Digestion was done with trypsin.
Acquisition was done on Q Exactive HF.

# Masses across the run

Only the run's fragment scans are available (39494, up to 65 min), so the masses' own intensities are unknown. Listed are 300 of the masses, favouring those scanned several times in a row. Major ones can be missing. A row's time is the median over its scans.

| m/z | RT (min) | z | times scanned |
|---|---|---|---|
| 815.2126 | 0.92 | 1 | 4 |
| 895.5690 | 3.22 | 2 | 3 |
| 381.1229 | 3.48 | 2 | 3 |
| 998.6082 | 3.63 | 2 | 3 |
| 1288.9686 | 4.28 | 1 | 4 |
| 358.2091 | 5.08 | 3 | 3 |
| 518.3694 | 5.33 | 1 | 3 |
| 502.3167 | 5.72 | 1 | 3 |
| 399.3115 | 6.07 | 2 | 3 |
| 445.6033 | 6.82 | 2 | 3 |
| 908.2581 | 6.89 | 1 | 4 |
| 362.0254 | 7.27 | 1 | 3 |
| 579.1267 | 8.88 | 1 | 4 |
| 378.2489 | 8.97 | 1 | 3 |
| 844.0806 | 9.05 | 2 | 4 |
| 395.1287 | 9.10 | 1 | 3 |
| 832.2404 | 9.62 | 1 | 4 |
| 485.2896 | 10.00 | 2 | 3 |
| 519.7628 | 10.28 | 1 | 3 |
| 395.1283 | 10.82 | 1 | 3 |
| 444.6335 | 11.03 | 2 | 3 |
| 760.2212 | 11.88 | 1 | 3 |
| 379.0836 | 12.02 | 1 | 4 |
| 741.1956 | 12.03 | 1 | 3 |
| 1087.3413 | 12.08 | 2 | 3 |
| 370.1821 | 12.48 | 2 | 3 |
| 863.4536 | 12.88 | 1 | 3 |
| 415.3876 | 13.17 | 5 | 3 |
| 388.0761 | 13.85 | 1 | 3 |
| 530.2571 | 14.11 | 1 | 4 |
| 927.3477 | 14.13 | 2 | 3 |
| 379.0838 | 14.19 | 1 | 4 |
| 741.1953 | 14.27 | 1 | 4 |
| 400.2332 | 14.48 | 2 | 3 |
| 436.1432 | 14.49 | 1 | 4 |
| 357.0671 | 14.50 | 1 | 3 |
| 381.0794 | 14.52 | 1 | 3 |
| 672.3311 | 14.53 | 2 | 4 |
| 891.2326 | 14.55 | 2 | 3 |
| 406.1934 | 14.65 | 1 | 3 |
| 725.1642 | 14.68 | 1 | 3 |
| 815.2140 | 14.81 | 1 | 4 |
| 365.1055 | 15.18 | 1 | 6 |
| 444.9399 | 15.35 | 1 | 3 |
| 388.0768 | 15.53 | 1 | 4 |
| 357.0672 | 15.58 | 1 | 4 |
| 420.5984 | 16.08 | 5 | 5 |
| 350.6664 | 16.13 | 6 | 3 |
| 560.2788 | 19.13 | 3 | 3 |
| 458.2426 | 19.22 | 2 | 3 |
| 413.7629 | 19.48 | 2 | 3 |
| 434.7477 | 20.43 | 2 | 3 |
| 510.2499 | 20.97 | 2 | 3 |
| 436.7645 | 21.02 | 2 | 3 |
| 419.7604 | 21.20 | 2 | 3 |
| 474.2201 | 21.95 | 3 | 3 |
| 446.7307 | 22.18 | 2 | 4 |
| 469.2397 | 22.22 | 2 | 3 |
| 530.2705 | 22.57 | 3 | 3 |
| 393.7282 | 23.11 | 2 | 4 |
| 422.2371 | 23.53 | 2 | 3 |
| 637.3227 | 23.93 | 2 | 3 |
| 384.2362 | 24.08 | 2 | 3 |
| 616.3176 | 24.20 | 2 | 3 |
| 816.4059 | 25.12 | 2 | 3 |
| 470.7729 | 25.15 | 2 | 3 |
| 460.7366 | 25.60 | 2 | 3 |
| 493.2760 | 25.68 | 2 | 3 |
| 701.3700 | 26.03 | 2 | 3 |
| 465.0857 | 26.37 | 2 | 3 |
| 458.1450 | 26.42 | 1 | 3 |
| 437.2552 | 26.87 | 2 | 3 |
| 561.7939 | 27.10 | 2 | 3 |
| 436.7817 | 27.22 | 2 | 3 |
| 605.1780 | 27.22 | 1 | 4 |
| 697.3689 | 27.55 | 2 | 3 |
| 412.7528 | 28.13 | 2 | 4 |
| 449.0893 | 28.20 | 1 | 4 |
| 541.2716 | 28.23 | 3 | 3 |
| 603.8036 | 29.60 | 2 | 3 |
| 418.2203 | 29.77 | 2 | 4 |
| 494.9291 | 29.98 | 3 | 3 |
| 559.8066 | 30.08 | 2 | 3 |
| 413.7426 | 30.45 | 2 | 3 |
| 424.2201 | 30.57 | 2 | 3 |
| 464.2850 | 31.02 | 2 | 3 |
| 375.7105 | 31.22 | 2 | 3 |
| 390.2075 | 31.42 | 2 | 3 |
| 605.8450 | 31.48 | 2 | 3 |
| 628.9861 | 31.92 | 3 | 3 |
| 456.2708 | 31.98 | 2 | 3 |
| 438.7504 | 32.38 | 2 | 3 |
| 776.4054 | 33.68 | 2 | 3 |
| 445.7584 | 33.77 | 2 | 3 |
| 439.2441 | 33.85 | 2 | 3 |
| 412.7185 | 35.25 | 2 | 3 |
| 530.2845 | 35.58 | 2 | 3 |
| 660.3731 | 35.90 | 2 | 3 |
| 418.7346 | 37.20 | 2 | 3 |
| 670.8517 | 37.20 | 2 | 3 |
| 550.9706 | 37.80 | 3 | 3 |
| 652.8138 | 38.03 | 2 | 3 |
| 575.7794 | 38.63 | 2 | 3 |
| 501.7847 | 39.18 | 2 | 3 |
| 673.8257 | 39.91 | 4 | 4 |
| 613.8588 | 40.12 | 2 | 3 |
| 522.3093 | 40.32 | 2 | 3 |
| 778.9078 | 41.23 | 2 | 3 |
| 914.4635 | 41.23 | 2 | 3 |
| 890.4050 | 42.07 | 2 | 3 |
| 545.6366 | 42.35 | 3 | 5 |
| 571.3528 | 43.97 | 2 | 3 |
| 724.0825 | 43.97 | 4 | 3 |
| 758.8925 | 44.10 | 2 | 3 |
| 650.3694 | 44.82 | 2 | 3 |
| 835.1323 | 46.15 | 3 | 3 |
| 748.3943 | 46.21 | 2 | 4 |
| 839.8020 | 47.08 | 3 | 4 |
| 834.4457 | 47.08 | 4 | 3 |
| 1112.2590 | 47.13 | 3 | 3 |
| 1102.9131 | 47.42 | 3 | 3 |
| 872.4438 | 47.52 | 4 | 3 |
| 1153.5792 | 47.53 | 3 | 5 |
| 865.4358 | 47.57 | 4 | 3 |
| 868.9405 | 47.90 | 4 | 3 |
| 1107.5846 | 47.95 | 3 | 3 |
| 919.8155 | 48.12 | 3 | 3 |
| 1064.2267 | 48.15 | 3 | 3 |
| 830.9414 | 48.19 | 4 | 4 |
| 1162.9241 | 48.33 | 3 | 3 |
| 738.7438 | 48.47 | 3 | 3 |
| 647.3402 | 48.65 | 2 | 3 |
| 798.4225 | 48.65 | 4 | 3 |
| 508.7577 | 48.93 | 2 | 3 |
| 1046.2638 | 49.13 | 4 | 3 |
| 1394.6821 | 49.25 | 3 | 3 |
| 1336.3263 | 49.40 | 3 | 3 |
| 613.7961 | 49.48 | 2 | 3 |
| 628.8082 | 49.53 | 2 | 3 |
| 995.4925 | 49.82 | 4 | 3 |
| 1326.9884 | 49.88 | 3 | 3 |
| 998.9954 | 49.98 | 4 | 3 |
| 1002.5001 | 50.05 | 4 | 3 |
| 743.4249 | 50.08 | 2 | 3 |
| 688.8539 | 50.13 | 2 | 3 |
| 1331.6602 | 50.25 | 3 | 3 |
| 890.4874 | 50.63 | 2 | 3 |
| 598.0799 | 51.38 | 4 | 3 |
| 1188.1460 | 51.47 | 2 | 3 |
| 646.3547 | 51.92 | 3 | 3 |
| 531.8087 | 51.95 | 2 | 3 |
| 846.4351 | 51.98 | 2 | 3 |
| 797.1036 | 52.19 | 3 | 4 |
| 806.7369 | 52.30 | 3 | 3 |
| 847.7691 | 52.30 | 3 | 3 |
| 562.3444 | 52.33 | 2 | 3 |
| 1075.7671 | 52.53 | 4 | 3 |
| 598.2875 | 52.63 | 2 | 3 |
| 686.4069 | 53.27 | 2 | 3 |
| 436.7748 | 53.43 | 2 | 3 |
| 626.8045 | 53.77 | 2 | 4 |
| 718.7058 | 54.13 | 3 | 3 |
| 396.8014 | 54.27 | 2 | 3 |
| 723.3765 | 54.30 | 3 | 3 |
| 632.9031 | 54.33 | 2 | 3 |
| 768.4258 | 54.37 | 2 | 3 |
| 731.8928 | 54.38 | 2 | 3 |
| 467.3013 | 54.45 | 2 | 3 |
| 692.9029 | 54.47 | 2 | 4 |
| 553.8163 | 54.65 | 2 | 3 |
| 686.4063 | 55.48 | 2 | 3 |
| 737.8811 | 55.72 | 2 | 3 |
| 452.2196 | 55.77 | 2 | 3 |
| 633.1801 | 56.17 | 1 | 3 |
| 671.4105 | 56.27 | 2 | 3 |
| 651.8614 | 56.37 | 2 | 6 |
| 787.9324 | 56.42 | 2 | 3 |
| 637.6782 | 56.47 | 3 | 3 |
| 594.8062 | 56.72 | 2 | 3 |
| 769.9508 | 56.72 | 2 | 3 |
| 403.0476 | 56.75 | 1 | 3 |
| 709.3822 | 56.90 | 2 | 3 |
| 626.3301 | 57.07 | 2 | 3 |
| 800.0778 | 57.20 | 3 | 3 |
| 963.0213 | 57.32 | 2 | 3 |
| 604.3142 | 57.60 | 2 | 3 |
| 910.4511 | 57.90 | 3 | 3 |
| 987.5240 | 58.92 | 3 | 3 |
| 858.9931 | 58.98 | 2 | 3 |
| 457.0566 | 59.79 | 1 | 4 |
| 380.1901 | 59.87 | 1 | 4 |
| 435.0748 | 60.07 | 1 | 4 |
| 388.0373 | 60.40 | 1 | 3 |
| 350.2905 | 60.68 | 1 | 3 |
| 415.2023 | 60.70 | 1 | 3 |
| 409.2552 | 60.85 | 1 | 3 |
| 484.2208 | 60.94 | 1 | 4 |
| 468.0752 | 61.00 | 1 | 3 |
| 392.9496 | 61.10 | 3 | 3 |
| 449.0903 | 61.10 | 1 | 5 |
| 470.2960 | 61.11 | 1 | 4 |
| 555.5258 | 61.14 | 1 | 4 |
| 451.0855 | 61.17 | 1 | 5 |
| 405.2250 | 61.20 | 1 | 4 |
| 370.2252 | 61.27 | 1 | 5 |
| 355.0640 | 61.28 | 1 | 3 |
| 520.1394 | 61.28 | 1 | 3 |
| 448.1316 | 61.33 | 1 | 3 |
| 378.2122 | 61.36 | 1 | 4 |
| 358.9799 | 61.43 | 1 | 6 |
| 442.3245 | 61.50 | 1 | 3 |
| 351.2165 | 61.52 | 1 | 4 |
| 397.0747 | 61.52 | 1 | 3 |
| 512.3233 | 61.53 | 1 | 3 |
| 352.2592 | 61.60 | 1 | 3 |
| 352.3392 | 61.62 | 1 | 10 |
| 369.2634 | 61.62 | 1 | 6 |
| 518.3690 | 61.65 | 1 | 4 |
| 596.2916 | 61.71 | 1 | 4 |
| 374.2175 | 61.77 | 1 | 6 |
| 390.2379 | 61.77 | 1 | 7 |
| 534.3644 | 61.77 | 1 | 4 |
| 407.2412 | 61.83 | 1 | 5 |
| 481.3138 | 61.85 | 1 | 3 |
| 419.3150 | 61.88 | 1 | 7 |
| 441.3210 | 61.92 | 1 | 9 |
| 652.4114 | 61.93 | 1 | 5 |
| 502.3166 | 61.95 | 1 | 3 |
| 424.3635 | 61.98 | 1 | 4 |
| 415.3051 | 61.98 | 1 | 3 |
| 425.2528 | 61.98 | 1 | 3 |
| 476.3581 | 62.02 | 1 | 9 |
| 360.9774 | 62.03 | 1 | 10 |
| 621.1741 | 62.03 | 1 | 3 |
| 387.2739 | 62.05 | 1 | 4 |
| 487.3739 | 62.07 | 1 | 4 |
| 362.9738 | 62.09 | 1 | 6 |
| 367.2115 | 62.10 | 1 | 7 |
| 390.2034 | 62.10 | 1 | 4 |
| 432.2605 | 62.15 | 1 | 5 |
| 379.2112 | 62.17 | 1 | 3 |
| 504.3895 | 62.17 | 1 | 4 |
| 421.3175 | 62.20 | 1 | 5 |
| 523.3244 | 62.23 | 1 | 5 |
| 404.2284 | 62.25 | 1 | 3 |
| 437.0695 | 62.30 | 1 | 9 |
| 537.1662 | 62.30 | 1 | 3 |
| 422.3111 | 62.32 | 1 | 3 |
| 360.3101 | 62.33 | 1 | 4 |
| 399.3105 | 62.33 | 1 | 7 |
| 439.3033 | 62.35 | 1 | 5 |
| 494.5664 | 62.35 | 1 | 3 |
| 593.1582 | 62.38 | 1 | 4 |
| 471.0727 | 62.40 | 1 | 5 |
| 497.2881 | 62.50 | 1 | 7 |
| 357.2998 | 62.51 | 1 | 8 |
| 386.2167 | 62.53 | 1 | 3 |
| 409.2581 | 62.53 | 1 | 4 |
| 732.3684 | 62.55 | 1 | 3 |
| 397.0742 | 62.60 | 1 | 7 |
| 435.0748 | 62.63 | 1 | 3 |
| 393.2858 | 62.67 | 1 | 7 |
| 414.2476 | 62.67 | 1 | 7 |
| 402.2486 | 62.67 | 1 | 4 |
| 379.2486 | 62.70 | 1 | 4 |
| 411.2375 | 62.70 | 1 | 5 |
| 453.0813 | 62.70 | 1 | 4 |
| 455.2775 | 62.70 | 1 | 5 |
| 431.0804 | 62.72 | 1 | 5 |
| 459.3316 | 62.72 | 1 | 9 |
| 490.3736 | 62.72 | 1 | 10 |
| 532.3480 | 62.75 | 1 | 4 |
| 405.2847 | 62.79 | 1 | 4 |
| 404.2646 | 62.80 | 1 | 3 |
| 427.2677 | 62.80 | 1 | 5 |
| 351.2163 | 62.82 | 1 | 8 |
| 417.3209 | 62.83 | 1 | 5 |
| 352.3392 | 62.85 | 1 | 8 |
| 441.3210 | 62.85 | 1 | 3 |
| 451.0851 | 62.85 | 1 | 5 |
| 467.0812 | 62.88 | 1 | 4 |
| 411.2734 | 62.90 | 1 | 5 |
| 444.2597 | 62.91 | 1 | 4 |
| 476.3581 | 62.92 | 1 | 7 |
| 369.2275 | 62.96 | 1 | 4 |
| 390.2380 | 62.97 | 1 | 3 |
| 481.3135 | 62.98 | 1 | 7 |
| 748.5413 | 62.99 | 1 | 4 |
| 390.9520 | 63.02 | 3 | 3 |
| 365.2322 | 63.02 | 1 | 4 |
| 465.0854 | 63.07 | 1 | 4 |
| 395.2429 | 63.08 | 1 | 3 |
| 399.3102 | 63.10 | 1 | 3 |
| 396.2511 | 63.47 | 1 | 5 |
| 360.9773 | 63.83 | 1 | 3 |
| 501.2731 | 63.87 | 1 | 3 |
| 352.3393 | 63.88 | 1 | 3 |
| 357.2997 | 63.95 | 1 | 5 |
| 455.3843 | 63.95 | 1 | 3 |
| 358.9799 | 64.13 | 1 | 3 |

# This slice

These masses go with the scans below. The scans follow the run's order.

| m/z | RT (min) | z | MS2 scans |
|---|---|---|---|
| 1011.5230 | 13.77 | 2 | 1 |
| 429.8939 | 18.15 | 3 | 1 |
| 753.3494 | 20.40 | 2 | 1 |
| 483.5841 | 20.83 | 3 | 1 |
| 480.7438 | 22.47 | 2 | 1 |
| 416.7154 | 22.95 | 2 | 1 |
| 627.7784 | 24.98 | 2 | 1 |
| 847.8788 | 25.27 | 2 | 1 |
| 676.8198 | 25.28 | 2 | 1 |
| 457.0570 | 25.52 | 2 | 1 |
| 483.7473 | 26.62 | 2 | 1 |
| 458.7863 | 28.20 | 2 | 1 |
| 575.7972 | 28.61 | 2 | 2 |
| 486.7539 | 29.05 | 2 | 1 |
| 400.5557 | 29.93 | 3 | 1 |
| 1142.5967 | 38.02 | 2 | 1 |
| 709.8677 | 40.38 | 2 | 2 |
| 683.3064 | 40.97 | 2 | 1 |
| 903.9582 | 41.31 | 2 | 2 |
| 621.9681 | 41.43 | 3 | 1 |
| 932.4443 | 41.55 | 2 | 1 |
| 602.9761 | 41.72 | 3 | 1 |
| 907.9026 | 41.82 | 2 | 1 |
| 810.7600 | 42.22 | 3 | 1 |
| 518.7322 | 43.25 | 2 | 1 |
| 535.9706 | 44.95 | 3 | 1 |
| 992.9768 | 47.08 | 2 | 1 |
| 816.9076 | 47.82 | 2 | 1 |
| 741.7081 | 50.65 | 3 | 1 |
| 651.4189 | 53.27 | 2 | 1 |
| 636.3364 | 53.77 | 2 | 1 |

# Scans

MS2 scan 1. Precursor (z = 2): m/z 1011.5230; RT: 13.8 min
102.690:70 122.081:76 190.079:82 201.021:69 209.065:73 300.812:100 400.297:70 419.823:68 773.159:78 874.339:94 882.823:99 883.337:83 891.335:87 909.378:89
Fragment annotation: no ion series assigned
Potential peptides: unassigned

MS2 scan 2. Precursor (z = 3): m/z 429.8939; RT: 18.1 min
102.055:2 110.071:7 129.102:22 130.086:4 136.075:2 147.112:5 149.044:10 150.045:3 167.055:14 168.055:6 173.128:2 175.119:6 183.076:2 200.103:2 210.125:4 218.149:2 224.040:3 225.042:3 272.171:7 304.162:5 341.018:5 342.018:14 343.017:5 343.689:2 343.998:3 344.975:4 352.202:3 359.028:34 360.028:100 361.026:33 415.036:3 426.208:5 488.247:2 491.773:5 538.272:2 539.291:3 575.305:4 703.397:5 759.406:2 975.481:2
Fragment annotation: 147.11 (y_1 +K); 759.41 (y_6); 975.48 (y_8 +SE); 488.25 (y_8(2+)); 200.10 (b_2 +AQ); 129.10 (y_1-18); 130.09 (y_1-17); 183.08 (b_2-17); 102.06 (Imm-E)
Potential peptides:
1. AQLSEDNNIRK (confidence 90%)

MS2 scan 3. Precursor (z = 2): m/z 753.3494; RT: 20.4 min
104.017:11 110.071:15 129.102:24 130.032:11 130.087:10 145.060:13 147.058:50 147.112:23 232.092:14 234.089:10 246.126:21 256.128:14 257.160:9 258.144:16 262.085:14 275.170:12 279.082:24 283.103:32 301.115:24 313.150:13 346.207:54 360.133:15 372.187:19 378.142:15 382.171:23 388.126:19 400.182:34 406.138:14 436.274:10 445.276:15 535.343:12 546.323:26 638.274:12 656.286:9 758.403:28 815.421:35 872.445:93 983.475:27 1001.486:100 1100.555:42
Fragment annotation: 147.11 (y_1 +K); 275.17 (y_2 +Q); 346.21 (y_3 +A); 445.28 (y_4 +V); 546.32 (y_5 +T); 758.40 (y_7 +PD); 815.42 (y_8 +G); 872.45 (y_9 +G); 1001.49 (y_10 +E); 1100.56 (y_11 +V); 145.06 (b_2 +SG); 232.09 (b_3 +S); 406.14 (b_4 +C[+71.0371]); 129.10 (y_1-18); 130.09 (y_1-17); 257.16 (y_2-18); 258.14 (y_2-17); 983.48 (y_10-18); 388.13 (b_4-18); 378.14 (a_4); 234.09 (int. SC[+71.0371]-28); 262.09 (int. SC[+71.0371])
Potential peptides:
1. SGSC[+71.0371]VEGGPDTVAQK (confidence 90%)

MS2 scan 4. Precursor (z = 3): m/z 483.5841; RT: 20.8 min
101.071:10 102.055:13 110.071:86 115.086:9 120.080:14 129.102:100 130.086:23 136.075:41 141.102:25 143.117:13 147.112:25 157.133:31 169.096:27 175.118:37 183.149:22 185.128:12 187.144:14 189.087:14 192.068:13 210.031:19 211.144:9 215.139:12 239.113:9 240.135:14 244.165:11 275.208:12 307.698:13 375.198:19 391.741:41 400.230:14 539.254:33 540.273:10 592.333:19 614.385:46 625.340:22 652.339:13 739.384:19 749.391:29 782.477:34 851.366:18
Fragment annotation: no ion series assigned
Potential peptides: none found

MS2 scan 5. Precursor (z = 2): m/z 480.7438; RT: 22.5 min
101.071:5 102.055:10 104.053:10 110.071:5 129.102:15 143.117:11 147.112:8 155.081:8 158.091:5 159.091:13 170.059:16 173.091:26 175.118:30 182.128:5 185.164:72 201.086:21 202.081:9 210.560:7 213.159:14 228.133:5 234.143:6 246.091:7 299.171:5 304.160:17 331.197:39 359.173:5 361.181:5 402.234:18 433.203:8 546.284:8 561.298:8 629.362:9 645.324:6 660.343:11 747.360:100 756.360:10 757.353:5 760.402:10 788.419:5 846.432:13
Fragment annotation: 147.11 (y_1 +K); 234.14 (y_2 +S); 331.20 (y_3 +P); 402.23 (y_4 +A); 629.36 (y_6 +NI); 760.40 (y_7 +M); 201.09 (b_2 +AE); 129.10 (y_1-18); 173.09 (a_2); 299.17 (int. NIA); 359.17 (int. MNI); 102.06 (Imm-E); 104.05 (Imm-M)
Potential peptides:
1. AEMNIAPSK (confidence 99%)

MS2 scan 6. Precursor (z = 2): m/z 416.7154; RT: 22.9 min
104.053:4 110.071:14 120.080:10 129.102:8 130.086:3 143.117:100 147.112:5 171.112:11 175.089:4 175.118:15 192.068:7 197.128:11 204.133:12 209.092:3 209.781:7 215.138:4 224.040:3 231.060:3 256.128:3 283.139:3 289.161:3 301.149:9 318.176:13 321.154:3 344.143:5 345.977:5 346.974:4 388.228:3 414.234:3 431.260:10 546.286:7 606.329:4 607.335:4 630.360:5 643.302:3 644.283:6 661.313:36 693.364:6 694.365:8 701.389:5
Fragment annotation: 147.11 (y_1 +K); 204.13 (y_2 +G); 318.18 (y_3 +N); 431.26 (y_4 +L); 546.29 (y_5 +D); 661.31 (y_6 +D); 171.11 (b_2 +GI); 129.10 (y_1-18); 130.09 (y_1-17); 301.15 (y_3-17); 414.23 (y_4-17); 643.30 (y_6-18); 644.28 (y_6-17); 143.12 (a_2); 231.06 (int. DD); 344.14 (int. IDD)
Potential peptides:
1. GIDDLNGK picked at isotope +1 (confidence 99%)

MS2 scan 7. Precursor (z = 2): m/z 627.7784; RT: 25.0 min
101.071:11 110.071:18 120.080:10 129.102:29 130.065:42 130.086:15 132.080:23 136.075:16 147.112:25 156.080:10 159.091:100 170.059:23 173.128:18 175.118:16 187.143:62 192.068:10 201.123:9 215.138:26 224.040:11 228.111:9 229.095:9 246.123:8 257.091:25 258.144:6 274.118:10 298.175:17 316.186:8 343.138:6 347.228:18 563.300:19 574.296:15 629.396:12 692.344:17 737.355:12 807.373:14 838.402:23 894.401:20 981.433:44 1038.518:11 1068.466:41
Fragment annotation: 147.11 (y_1 +K); 347.23 (y_3 +SL); 563.30 (y_5 +SE); 692.34 (y_6 +E); 807.37 (y_7 +D); 894.40 (y_8 +S); 981.43 (y_9 +S); 1068.47 (y_10 +S); 274.12 (b_2 +WS); 129.10 (y_1-18); 130.09 (y_1-17); 343.14 (b_3-18); 246.12 (a_2); 173.13 (int. SL-28); 201.12 (int. SL); 159.09 (Imm-W)
Potential peptides:
1. WSSSDESESLK (confidence 99%)
Likely co-fragmented peptide: TLTVTYGNQQK, 2+, precursor 626.83. Ions: 215.14 (b_2); 316.19 (b_3); 574.30 (y_5); 737.36 (y_6); 838.40 (y_7); 1038.52 (y_9)

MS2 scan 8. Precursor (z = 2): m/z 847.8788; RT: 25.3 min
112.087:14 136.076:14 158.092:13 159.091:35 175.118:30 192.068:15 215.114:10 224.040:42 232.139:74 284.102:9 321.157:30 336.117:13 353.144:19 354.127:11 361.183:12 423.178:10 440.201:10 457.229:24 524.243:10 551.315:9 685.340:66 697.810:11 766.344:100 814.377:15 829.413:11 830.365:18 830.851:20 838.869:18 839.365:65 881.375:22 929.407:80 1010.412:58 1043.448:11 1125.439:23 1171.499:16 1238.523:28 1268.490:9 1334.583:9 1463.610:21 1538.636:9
Fragment annotation: 175.12 (y_1 +R); 232.14 (y_2 +G); 361.18 (y_3 +E); 524.24 (y_4 +Y); 766.34 (y_6 +NQ); 881.38 (y_7 +D); 1010.41 (y_8 +E); 1125.44 (y_9 +D); 1238.52 (y_10 +L); 697.81 (y_11(2+) +R); 457.23 (b_3 +WNR); 685.34 (b_5 +LD); 814.38 (b_6 +E); 929.41 (b_7 +D); 1043.45 (b_8 +N); 1171.50 (b_9 +Q); 1463.61 (b_11 +YE); 158.09 (y_1-17); 215.11 (y_2-17); 284.10 (b_2-17); 440.20 (b_3-17); 838.87 (parent-18(2+)); 839.37 (parent-17(2+)); 112.09 (Imm-R-17); 136.08 (Imm-Y); 159.09 (Imm-W)
Potential peptides:
1. WNRLDEDNQYEGR (confidence 99%)

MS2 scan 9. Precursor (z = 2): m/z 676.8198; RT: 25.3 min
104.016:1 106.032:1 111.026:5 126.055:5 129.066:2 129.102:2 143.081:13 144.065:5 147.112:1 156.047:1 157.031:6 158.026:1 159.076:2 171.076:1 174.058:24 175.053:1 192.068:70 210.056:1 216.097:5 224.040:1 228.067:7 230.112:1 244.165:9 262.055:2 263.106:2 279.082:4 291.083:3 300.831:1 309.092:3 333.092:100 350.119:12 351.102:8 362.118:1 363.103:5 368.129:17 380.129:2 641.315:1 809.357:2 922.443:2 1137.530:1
Fragment annotation: 147.11 (y_1 +K); 244.17 (y_2 +P); 809.36 (y_7); 922.44 (y_8 +L); 1137.53 (y_10 +SQ); 216.10 (b_2 +TN); 129.10 (y_1-18)
Potential peptides:
1. TNSQLDTAYDPK (confidence 90%)

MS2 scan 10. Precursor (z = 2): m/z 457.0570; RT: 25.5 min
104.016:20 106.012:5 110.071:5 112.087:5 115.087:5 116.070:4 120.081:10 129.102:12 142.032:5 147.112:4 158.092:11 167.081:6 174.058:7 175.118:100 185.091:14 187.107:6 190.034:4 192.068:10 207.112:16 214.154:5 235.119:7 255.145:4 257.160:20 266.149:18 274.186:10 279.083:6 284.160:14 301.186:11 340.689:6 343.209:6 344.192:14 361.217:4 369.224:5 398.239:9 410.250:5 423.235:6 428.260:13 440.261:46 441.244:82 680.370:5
Fragment annotation: no ion series assigned
Potential peptides: unidentified

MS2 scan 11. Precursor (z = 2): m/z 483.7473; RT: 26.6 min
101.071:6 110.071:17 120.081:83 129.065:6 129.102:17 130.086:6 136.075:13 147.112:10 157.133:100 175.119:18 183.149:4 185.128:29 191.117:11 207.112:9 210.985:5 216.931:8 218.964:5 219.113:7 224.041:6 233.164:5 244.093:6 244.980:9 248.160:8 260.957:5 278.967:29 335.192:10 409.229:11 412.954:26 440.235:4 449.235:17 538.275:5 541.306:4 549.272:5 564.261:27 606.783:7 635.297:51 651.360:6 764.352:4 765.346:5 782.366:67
Fragment annotation: 147.11 (y_1 +K); 248.16 (y_2 +T); 335.19 (y_3 +S); 449.24 (y_4 +N); 564.26 (y_5 +D); 635.30 (y_6 +A); 782.37 (y_7 +F); 185.13 (b_2 +AL); 129.10 (y_1-18); 130.09 (y_1-17); 764.35 (y_7-18); 765.35 (y_7-17); 157.13 (a_2); 191.12 (int. FA-28); 219.11 (int. FA); 120.08 (Imm-F)
Potential peptides:
1. ALFADNSTK (confidence 99%)

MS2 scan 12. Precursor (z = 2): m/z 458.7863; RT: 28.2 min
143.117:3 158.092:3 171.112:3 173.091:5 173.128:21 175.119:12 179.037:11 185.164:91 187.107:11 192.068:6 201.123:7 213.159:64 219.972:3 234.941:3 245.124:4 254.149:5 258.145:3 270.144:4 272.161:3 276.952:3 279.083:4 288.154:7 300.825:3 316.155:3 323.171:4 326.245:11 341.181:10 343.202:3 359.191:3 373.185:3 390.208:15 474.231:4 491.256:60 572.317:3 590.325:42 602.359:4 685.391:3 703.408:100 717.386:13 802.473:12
Fragment annotation: no ion series assigned
Potential peptides: not identified
Some peaks fit a peptide that may have been co-isolated: IVLVTGASR, 2+, precursor 458.28. Ions: 175.12 (y_1); 213.16 (b_2); 326.25 (b_3); 390.21 (y_4); 491.26 (y_5); 590.33 (y_6); 703.41 (y_7); 802.47 (y_8)

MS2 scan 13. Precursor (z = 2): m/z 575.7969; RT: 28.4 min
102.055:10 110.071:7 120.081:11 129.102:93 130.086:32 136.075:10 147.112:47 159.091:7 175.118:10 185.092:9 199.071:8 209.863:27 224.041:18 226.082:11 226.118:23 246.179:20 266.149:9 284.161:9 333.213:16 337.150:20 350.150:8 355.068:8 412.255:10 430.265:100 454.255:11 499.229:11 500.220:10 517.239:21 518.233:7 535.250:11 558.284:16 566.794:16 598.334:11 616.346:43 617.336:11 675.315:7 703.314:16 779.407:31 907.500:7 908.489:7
Fragment annotation: 147.11 (y_1 +K); 246.18 (y_2 +V); 333.21 (y_3 +S); 430.27 (y_4 +P); 616.35 (y_5 +W); 779.41 (y_6 +Y); 907.50 (y_7 +K); 454.26 (y_7(2+)); 535.25 (b_4); 129.10 (y_1-18); 130.09 (y_1-17); 412.26 (y_4-18); 598.33 (y_5-18); 226.08 (b_2-18); 517.24 (b_4-18); 703.31 (b_5-18); 102.06 (a_1); 566.79 (parent-18(2+)); 185.09 (int. PS); 266.15 (int. PSV-18); 284.16 (int. PSV); 350.15 (int. YW); 136.08 (Imm-Y); 159.09 (Imm-W)
Potential peptides:
1. ENKYWPSVK (confidence 99%)

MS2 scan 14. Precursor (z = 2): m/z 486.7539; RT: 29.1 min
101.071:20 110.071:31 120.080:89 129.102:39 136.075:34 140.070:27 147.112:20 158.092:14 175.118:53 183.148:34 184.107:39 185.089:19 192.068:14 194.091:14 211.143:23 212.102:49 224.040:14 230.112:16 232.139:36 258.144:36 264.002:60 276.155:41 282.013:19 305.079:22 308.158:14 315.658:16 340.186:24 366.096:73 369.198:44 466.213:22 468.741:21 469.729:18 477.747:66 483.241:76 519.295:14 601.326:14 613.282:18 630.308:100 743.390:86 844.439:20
Fragment annotation: 175.12 (y_1 +R); 232.14 (y_2 +G); 369.20 (y_3 +H); 483.24 (y_4 +N); 630.31 (y_5 +F); 315.66 (y_5(2+)); 743.39 (y_6 +L); 844.44 (y_7 +T); 230.11 (b_2 +QT); 158.09 (y_1-17); 466.21 (y_4-17); 613.28 (y_5-17); 212.10 (b_2-18); 101.07 (a_1); 477.75 (parent-18(2+)); 110.07 (Imm-H); 120.08 (Imm-F)
Potential peptides:
1. QTLFNHGR (confidence 99%)

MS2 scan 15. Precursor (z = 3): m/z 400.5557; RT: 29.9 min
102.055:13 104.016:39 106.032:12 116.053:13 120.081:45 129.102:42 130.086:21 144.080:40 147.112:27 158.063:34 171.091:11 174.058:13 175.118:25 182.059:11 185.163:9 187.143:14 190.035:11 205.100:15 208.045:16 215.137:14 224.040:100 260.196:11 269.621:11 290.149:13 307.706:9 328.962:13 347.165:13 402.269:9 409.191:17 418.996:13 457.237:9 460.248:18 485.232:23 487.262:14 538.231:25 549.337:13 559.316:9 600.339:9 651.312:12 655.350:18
Fragment annotation: 147.11 (y_1 +K); 260.20 (y_2 +L); 402.27 (y_4 +AA); 549.34 (y_5 +F); 409.19 (b_3 +RHD); 205.10 (b_3(2+)); 538.23 (b_4 +E); 269.62 (b_4(2+)); 651.31 (b_5 +I); 129.10 (y_1-18); 130.09 (y_1-17); 290.15 (int. FAA); 102.06 (Imm-E); 120.08 (Imm-F)
Potential peptides:
1. RHDEIFAALK (confidence 99%)

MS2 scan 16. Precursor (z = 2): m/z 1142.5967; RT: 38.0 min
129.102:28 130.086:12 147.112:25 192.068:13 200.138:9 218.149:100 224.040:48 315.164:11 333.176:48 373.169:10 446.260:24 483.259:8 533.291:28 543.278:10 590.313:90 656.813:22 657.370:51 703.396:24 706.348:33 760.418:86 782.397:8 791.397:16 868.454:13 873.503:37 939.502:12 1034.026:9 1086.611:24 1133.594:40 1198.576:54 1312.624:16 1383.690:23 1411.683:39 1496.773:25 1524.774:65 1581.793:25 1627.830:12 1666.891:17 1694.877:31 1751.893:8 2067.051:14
Fragment annotation: 147.11 (y_1 +K); 218.15 (y_2 +A); 333.18 (y_3 +D); 446.26 (y_4 +L); 533.29 (y_5 +S); 590.31 (y_6 +G); 703.40 (y_7 +L); 760.42 (y_8 +G); 873.50 (y_9 +L); 1086.61 (y_11 +NV); 1627.83 (y_17); 657.37 (b_7); 868.45 (b_9 +PN); 939.50 (b_10 +A); 1198.58 (b_13 +GSD); 1312.62 (b_14 +N); 656.81 (b_14(2+)); 1411.68 (b_15 +V); 706.35 (b_15(2+)); 1524.77 (b_16 +L); 1581.79 (b_17 +G); 791.40 (b_17(2+)); 1694.88 (b_18 +L); 1751.89 (b_19 +G); 2067.05 (b_22 +SLD); 1034.03 (b_22(2+)); 129.10 (y_1-18); 130.09 (y_1-17); 200.14 (y_2-18); 315.16 (y_3-18); 483.26 (b_6-18); 782.40 (b_17-18(2+)); 1383.69 (a_15); 1496.77 (a_16); 1666.89 (a_18); 1133.59 (parent-18(2+)); 373.17 (int. GSLD)
Potential peptides:
1. AGTATVRPNAGSDNVLGLGSLDAK (confidence 99%)

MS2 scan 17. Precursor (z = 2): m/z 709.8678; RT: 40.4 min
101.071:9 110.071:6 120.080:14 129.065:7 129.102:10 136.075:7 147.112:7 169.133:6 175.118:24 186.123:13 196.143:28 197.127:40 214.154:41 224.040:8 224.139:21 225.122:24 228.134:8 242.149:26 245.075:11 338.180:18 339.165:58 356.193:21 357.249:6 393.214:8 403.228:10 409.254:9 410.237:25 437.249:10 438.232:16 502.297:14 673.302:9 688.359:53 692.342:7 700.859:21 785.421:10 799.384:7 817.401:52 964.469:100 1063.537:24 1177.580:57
Fragment annotation: 175.12 (y_1 +R); 403.23 (y_3 +VE); 502.30 (y_4 +V); 688.36 (y_6 +GE); 817.40 (y_7 +E); 964.47 (y_8 +F); 1063.54 (y_9 +V); 1177.58 (y_10 +N); 242.15 (b_2 +QL); 356.19 (b_3 +N); 799.38 (y_7-18); 224.14 (b_2-18); 225.12 (b_2-17); 338.18 (b_3-18); 339.17 (b_3-17); 437.25 (b_4-18); 438.23 (b_4-17); 101.07 (a_1); 214.15 (a_2); 700.86 (parent-18(2+)); 228.13 (int. LN); 120.08 (Imm-F)
Potential peptides:
1. QLNVFEGEVVER (confidence 99%)

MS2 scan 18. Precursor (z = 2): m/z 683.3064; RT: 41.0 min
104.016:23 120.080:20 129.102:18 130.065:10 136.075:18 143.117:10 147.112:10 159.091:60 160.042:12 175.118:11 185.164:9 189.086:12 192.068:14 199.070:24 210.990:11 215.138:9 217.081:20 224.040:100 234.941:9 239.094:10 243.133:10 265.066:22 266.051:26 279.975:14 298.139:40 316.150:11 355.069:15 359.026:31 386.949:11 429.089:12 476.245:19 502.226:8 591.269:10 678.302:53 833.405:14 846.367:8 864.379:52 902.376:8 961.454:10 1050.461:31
Fragment annotation: 147.11 (y_1 +K); 476.25 (y_5); 591.27 (y_6 +D); 678.30 (y_7 +S); 864.38 (y_8 +W); 1050.46 (y_9 +W); 217.08 (b_2 +DT); 316.15 (b_3 +V); 502.23 (b_4 +W); 129.10 (y_1-18); 846.37 (y_8-18); 199.07 (b_2-18); 298.14 (b_3-18); 189.09 (a_2); 159.09 (Imm-W)
Potential peptides:
1. DTVWWSDNGTGK (confidence 99%)

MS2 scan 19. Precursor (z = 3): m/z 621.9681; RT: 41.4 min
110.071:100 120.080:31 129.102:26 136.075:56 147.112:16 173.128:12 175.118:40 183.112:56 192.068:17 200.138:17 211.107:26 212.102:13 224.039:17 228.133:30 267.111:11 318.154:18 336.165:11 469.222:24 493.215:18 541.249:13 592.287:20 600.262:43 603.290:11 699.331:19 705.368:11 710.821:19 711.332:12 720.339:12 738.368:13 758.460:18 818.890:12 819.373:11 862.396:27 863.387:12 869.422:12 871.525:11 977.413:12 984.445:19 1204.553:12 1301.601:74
Fragment annotation: 175.12 (y_1 +R); 469.22 (y_3 +YM); 600.26 (y_4 +M); 699.33 (y_5 +V); 862.40 (y_6 +Y); 977.41 (y_7 +D); 1204.55 (y_9 +NI); 1301.60 (y_10 +P); 818.89 (y_13(2+) +PTH); 228.13 (b_2 +LN); 710.82 (y_11-18(2+)); 711.33 (y_11-17(2+)); 211.11 (b_2-17); 200.14 (a_2); 212.10 (int. NP); 318.15 (int. PTH-18); 336.17 (int. PTH); 110.07 (Imm-H); 136.08 (Imm-Y)
Potential peptides:
1. LNPTHPNIDYVMYMR (confidence 99%)

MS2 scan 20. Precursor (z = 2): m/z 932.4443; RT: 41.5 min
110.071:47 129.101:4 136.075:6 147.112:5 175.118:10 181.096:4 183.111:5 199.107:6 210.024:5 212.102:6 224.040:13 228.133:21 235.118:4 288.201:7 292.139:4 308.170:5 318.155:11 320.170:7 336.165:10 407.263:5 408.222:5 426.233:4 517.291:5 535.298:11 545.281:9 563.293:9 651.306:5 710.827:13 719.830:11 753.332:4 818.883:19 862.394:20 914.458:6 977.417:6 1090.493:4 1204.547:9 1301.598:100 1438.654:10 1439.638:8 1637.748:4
Same neutral mass as scan 19, at another charge and at about the same time. Recurring here: that scan's b_2, y_1, y_6, y_7, y_9, y_10 and y_13(2+).
Fragment annotation: 175.12 (y_1 +R); 862.39 (y_6); 977.42 (y_7 +D); 1090.49 (y_8 +I); 1204.55 (y_9 +N); 1301.60 (y_10 +P); 651.31 (y_10(2+)); 1438.65 (y_11 +H); 719.83 (y_11(2+)); 818.88 (y_13(2+) +PT); 228.13 (b_2 +LN); 426.23 (b_4 +PT); 563.29 (b_5 +H); 710.83 (y_11-18(2+)); 408.22 (b_4-18); 545.28 (b_5-18); 535.30 (a_5); 181.10 (int. PT-18); 199.11 (int. PT); 212.10 (int. NP); 235.12 (int. HP); 318.16 (int. PTH-18); 336.17 (int. PTH); 110.07 (Imm-H); 136.08 (Imm-Y)
Potential peptides:
1. LNPTHPNIDYVMYMR (confidence 99%)

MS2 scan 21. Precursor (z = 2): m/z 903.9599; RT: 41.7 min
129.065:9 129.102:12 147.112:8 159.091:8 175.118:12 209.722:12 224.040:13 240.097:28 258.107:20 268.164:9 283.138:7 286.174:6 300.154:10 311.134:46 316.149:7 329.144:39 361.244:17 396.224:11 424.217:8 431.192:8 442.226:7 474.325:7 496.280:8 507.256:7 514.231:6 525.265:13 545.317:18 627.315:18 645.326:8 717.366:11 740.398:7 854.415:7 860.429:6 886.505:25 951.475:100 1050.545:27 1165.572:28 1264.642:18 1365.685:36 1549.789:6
Fragment annotation: 175.12 (y_1 +R); 545.32 (y_4 +AWL); 717.37 (y_6 +GD); 951.48 (y_8 +PH); 1050.55 (y_9 +V); 1165.57 (y_10 +D); 1264.64 (y_11 +V); 1365.69 (y_12 +T); 258.11 (b_2 +EQ); 329.14 (b_3 +A); 442.23 (b_4 +I); 240.10 (b_2-18); 311.13 (b_3-18); 424.22 (b_4-18); 525.27 (b_5-18); 268.16 (int. AIT-18); 286.17 (int. AIT); 316.15 (int. TVD); 159.09 (Imm-W)
Potential peptides:
1. EQAITVDVPHGDAWLR (confidence 99%)

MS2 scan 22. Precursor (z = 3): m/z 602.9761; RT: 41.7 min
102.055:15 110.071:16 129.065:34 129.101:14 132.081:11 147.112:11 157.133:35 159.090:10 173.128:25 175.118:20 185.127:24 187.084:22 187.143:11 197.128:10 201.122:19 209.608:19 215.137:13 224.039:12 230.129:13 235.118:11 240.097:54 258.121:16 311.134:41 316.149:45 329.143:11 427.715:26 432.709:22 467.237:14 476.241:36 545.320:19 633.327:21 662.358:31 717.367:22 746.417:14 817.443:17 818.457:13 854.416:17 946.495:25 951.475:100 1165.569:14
The same neutral mass as scan 21, in a different charge state and at about the same time. The peaks in common include scan 21's b_3, y_1, y_4, y_6, y_8 and y_10.
Fragment annotation: 175.12 (y_1 +R); 545.32 (y_4 +AWL); 717.37 (y_6 +GD); 854.42 (y_7 +H); 427.72 (y_7(2+)); 951.48 (y_8 +P); 476.24 (y_8(2+)); 1165.57 (y_10 +DV); 329.14 (b_3 +EQA); 467.24 (y_8-18(2+)); 240.10 (b_2-18); 311.13 (b_3-18); 102.06 (a_1); 157.13 (int. AI-28); 173.13 (int. TV-28); 185.13 (int. AI); 187.14 (int. IT-28); 197.13 (int. VP); 201.12 (int. TV); 215.14 (int. IT); 230.13 (int. AW-28); 235.12 (int. PH); 258.12 (int. AW); 316.15 (int. TVD); 110.07 (Imm-H); 159.09 (Imm-W)
Potential peptides:
1. EQAITVDVPHGDAWLR (confidence 90%)

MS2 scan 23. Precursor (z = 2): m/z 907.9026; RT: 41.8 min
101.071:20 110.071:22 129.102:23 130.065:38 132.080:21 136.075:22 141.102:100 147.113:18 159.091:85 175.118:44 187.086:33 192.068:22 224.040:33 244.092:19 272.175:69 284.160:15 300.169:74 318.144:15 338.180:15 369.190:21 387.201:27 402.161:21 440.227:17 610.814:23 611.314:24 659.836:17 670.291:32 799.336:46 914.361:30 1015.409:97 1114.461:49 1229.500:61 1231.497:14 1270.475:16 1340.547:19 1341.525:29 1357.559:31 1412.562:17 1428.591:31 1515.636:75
Fragment annotation: 175.12 (y_1 +R); 338.18 (y_2 +Y); 670.29 (y_5 +SNM); 799.34 (y_6 +E); 914.36 (y_7 +D); 1015.41 (y_8 +T); 1229.50 (y_10 +DV); 1357.56 (y_11 +Q); 1428.59 (y_12 +A); 1515.64 (y_13 +S); 300.17 (b_2 +LW); 387.20 (b_3 +S); 1340.55 (y_11-17); 369.19 (b_3-18); 440.23 (b_4-18); 272.18 (a_2); 244.09 (int. QD); 402.16 (int. SAQD); 101.07 (Imm-Q); 136.08 (Imm-Y); 159.09 (Imm-W)
Potential peptides:
1. LWSAQDVTDESNMYR (confidence 99%)

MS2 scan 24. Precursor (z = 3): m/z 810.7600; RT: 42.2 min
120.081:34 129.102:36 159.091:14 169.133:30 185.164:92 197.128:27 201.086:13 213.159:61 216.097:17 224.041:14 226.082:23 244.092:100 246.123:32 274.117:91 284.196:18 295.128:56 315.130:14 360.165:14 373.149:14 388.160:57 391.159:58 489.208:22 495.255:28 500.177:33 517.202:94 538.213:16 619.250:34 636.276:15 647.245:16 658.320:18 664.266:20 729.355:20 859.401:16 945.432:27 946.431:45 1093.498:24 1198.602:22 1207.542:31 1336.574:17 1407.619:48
Fragment annotation: 1198.60 (y_11); 129.10 (y_1-18); 120.08 (Imm-F)
Potential peptides:
1. GKPVVGIGEFTFPHSSSNLIESK (confidence 60%)

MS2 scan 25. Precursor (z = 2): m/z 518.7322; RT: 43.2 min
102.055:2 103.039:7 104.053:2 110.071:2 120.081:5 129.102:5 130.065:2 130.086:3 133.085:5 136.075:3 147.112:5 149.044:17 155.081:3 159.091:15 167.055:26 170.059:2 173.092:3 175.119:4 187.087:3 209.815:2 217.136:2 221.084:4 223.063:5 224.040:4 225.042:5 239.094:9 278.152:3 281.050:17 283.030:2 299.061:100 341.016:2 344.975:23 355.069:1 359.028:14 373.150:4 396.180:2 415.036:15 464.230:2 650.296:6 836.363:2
Fragment annotation: 147.11 (y_1 +K); 278.15 (y_2 +M); 464.23 (y_3 +W); 650.30 (y_5 +GE); 129.10 (y_1-18); 130.09 (y_1-17); 102.06 (a_1); 173.09 (a_2); 104.05 (Imm-M); 159.09 (Imm-W)
Potential peptides:
1. EAWGEWMK (confidence 90%)

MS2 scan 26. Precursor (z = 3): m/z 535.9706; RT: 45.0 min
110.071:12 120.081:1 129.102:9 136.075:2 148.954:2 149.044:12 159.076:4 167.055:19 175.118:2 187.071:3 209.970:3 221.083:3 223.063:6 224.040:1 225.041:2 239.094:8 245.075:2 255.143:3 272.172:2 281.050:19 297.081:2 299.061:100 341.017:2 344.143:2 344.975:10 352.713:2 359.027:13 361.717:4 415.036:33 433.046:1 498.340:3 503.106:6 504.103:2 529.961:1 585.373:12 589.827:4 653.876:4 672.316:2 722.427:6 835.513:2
Fragment annotation: 175.12 (y_1 +R); 272.17 (y_2 +P); 498.34 (y_4 +LL); 585.37 (y_5 +S); 722.43 (y_6 +H); 361.72 (y_6(2+)); 835.51 (y_7 +L); 589.83 (y_10(2+) +DEV); 653.88 (y_11(2+) +K); 187.07 (b_2 +DA); 672.32 (b_6); 255.14 (y_2-17); 352.71 (y_6-18(2+)); 159.08 (a_2); 529.96 (parent-18(3+)); 344.14 (int. DEV); 110.07 (Imm-H)
Potential peptides:
1. DALKDEVLHSLLPR (confidence 99%)

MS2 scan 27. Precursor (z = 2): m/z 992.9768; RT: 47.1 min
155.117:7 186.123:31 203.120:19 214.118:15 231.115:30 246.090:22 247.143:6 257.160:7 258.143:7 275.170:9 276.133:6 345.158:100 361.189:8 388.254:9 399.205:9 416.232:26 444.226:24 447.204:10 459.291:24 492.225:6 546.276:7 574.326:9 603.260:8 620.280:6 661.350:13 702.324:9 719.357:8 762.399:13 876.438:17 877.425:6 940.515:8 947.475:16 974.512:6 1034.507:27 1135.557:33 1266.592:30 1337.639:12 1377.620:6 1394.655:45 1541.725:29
Fragment annotation: 275.17 (y_2 +QK); 388.25 (y_3 +L); 459.29 (y_4 +A); 661.35 (y_6 +SD); 762.40 (y_7 +T); 876.44 (y_8 +N); 947.48 (y_9 +A); 1034.51 (y_10 +S); 1135.56 (y_11 +T); 1266.59 (y_12 +M); 1337.64 (y_13 +A); 1394.66 (y_14 +G); 1541.73 (y_15 +F); 231.12 (b_2 +VM); 345.16 (b_3 +N); 444.23 (b_4 +V); 719.36 (b_7 +FGA); 257.16 (y_2-18); 258.14 (y_2-17); 1377.62 (y_14-17); 702.32 (b_7-17); 203.12 (a_2); 416.23 (a_4); 186.12 (int. NV-28); 214.12 (int. NV); 246.09 (int. MN); 247.14 (int. VF); 276.13 (int. FGA); 361.19 (int. NVF); 492.23 (int. MNVF)
Potential peptides:
1. VMNVFGAMTSANTSDALQK (confidence 99%)

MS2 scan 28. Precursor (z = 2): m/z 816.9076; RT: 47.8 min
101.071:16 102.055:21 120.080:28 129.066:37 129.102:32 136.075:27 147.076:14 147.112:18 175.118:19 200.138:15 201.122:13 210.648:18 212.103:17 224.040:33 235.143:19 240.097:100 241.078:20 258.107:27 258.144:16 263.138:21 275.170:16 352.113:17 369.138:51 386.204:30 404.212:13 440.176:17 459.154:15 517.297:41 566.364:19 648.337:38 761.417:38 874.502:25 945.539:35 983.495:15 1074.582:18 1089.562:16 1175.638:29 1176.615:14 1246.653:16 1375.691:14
Fragment annotation: 147.11 (y_1 +K); 275.17 (y_2 +Q); 404.21 (y_3 +E); 517.30 (y_4 +L); 648.34 (y_5 +M); 761.42 (y_6 +L); 874.50 (y_7 +L); 945.54 (y_8 +A); 1074.58 (y_9 +E); 1175.64 (y_10 +T); 1246.65 (y_11 +A); 258.11 (b_2 +EQ); 129.10 (y_1-18); 258.14 (y_2-17); 386.20 (y_3-18); 240.10 (b_2-18); 241.08 (b_2-17); 369.14 (b_3-18); 440.18 (b_4-18); 102.06 (a_1); 101.07 (Imm-Q)
Potential peptides:
1. EQEATEALLMLEQK (confidence 99%)

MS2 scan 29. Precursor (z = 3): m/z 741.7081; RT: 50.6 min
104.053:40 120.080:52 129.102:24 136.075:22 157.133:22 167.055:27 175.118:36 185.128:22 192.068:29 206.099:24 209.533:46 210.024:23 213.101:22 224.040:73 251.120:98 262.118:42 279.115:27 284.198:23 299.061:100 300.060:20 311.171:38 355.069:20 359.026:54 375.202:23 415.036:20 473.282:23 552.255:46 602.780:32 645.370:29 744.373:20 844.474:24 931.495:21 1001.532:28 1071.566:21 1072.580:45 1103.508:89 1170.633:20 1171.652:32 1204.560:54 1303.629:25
Fragment annotation: 175.12 (y_1 +R); 645.37 (y_6); 1103.51 (y_10); 552.26 (y_10(2+)); 1204.56 (y_11 +T); 602.78 (y_11(2+)); 1303.63 (y_12 +V); 744.37 (y_14(2+) +AL); 279.12 (b_2 +MF); 1001.53 (b_10-18); 251.12 (a_2); 157.13 (int. AL-28); 185.13 (int. AL); 284.20 (int. IVA); 104.05 (Imm-M); 120.08 (Imm-F)
Potential peptides:
1. MFTGSIVALVTPMDDKGAVDR (confidence 90%)
Likely co-fragmented peptide: NPVVAALLDDGLQR, 2+, precursor 740.91. Ions: 311.17 (b_3); 473.28 (y_4); 1071.57 (y_10); 1170.63 (y_11)

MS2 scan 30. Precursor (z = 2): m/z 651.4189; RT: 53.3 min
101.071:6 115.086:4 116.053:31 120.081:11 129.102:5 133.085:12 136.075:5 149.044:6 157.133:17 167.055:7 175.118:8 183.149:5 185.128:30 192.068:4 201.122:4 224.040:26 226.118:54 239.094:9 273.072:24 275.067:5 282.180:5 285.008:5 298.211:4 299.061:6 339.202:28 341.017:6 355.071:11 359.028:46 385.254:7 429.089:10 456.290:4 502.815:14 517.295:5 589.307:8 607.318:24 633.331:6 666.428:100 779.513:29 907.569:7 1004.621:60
Fragment annotation: 175.12 (y_1 +R); 385.25 (y_3 +PL); 456.29 (y_4 +A); 666.43 (y_6 +PI); 779.51 (y_7 +L); 907.57 (y_8 +Q); 1004.62 (y_9 +P); 502.82 (y_9(2+)); 185.13 (b_2 +AL); 298.21 (b_3 +L); 157.13 (a_2); 226.12 (int. PQ); 282.18 (int. PIA); 339.20 (int. LPQ); 101.07 (Imm-Q)
Potential peptides:
1. ALLPQLPIAPLR (confidence 99%)

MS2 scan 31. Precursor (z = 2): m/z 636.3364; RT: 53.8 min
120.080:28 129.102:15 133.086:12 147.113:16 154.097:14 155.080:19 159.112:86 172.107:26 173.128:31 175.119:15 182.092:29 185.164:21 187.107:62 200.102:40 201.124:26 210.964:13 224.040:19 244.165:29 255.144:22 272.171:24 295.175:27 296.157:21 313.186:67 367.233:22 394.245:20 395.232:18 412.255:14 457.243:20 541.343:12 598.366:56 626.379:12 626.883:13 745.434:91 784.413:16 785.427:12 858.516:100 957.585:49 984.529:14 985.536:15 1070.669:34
Fragment annotation: no ion series assigned
Potential peptides: unassigned
Some peaks fit a peptide that may have been co-isolated: QALVIFGGLVPR, 2+, precursor 635.39. Ions: 175.12 (y_1); 200.10 (b_2); 272.17 (y_2); 313.19 (b_3); 412.26 (b_4); 541.34 (y_5); 598.37 (y_6); 745.43 (y_7); 858.52 (y_8); 957.59 (y_9); 1070.67 (y_10)

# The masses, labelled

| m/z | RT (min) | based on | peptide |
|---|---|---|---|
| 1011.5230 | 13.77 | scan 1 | no label |
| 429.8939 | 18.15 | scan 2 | AQLSEDNNIRK |
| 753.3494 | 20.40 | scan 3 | SGSC[+71.0371]VEGGPDTVAQK |
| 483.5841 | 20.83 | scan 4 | no label |
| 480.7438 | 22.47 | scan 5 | AEMNIAPSK |
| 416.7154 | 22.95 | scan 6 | GIDDLNGK picked at isotope +1 |
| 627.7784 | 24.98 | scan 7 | WSSSDESESLK |
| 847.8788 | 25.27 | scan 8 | WNRLDEDNQYEGR |
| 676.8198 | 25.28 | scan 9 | TNSQLDTAYDPK |
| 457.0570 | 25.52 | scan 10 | no label |
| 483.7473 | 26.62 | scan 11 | ALFADNSTK |
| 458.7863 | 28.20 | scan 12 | no label |
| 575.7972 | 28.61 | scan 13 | ENKYWPSVK |
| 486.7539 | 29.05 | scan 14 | QTLFNHGR |
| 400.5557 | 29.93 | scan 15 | RHDEIFAALK |
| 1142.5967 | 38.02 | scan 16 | AGTATVRPNAGSDNVLGLGSLDAK |
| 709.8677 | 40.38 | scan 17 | QLNVFEGEVVER |
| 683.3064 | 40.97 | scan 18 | DTVWWSDNGTGK |
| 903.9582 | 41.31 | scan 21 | EQAITVDVPHGDAWLR |
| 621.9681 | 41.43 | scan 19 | LNPTHPNIDYVMYMR |
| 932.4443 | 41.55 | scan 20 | LNPTHPNIDYVMYMR |
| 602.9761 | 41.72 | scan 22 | EQAITVDVPHGDAWLR |
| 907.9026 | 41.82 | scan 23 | LWSAQDVTDESNMYR |
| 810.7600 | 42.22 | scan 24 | GKPVVGIGEFTFPHSSSNLIESK (uncertain) |
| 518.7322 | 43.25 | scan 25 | EAWGEWMK |
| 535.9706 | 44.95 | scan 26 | DALKDEVLHSLLPR |
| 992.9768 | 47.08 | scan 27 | VMNVFGAMTSANTSDALQK |
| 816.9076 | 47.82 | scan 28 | EQEATEALLMLEQK |
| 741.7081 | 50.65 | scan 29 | MFTGSIVALVTPMDDKGAVDR |
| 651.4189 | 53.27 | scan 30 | ALLPQLPIAPLR |
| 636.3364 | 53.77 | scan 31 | no label |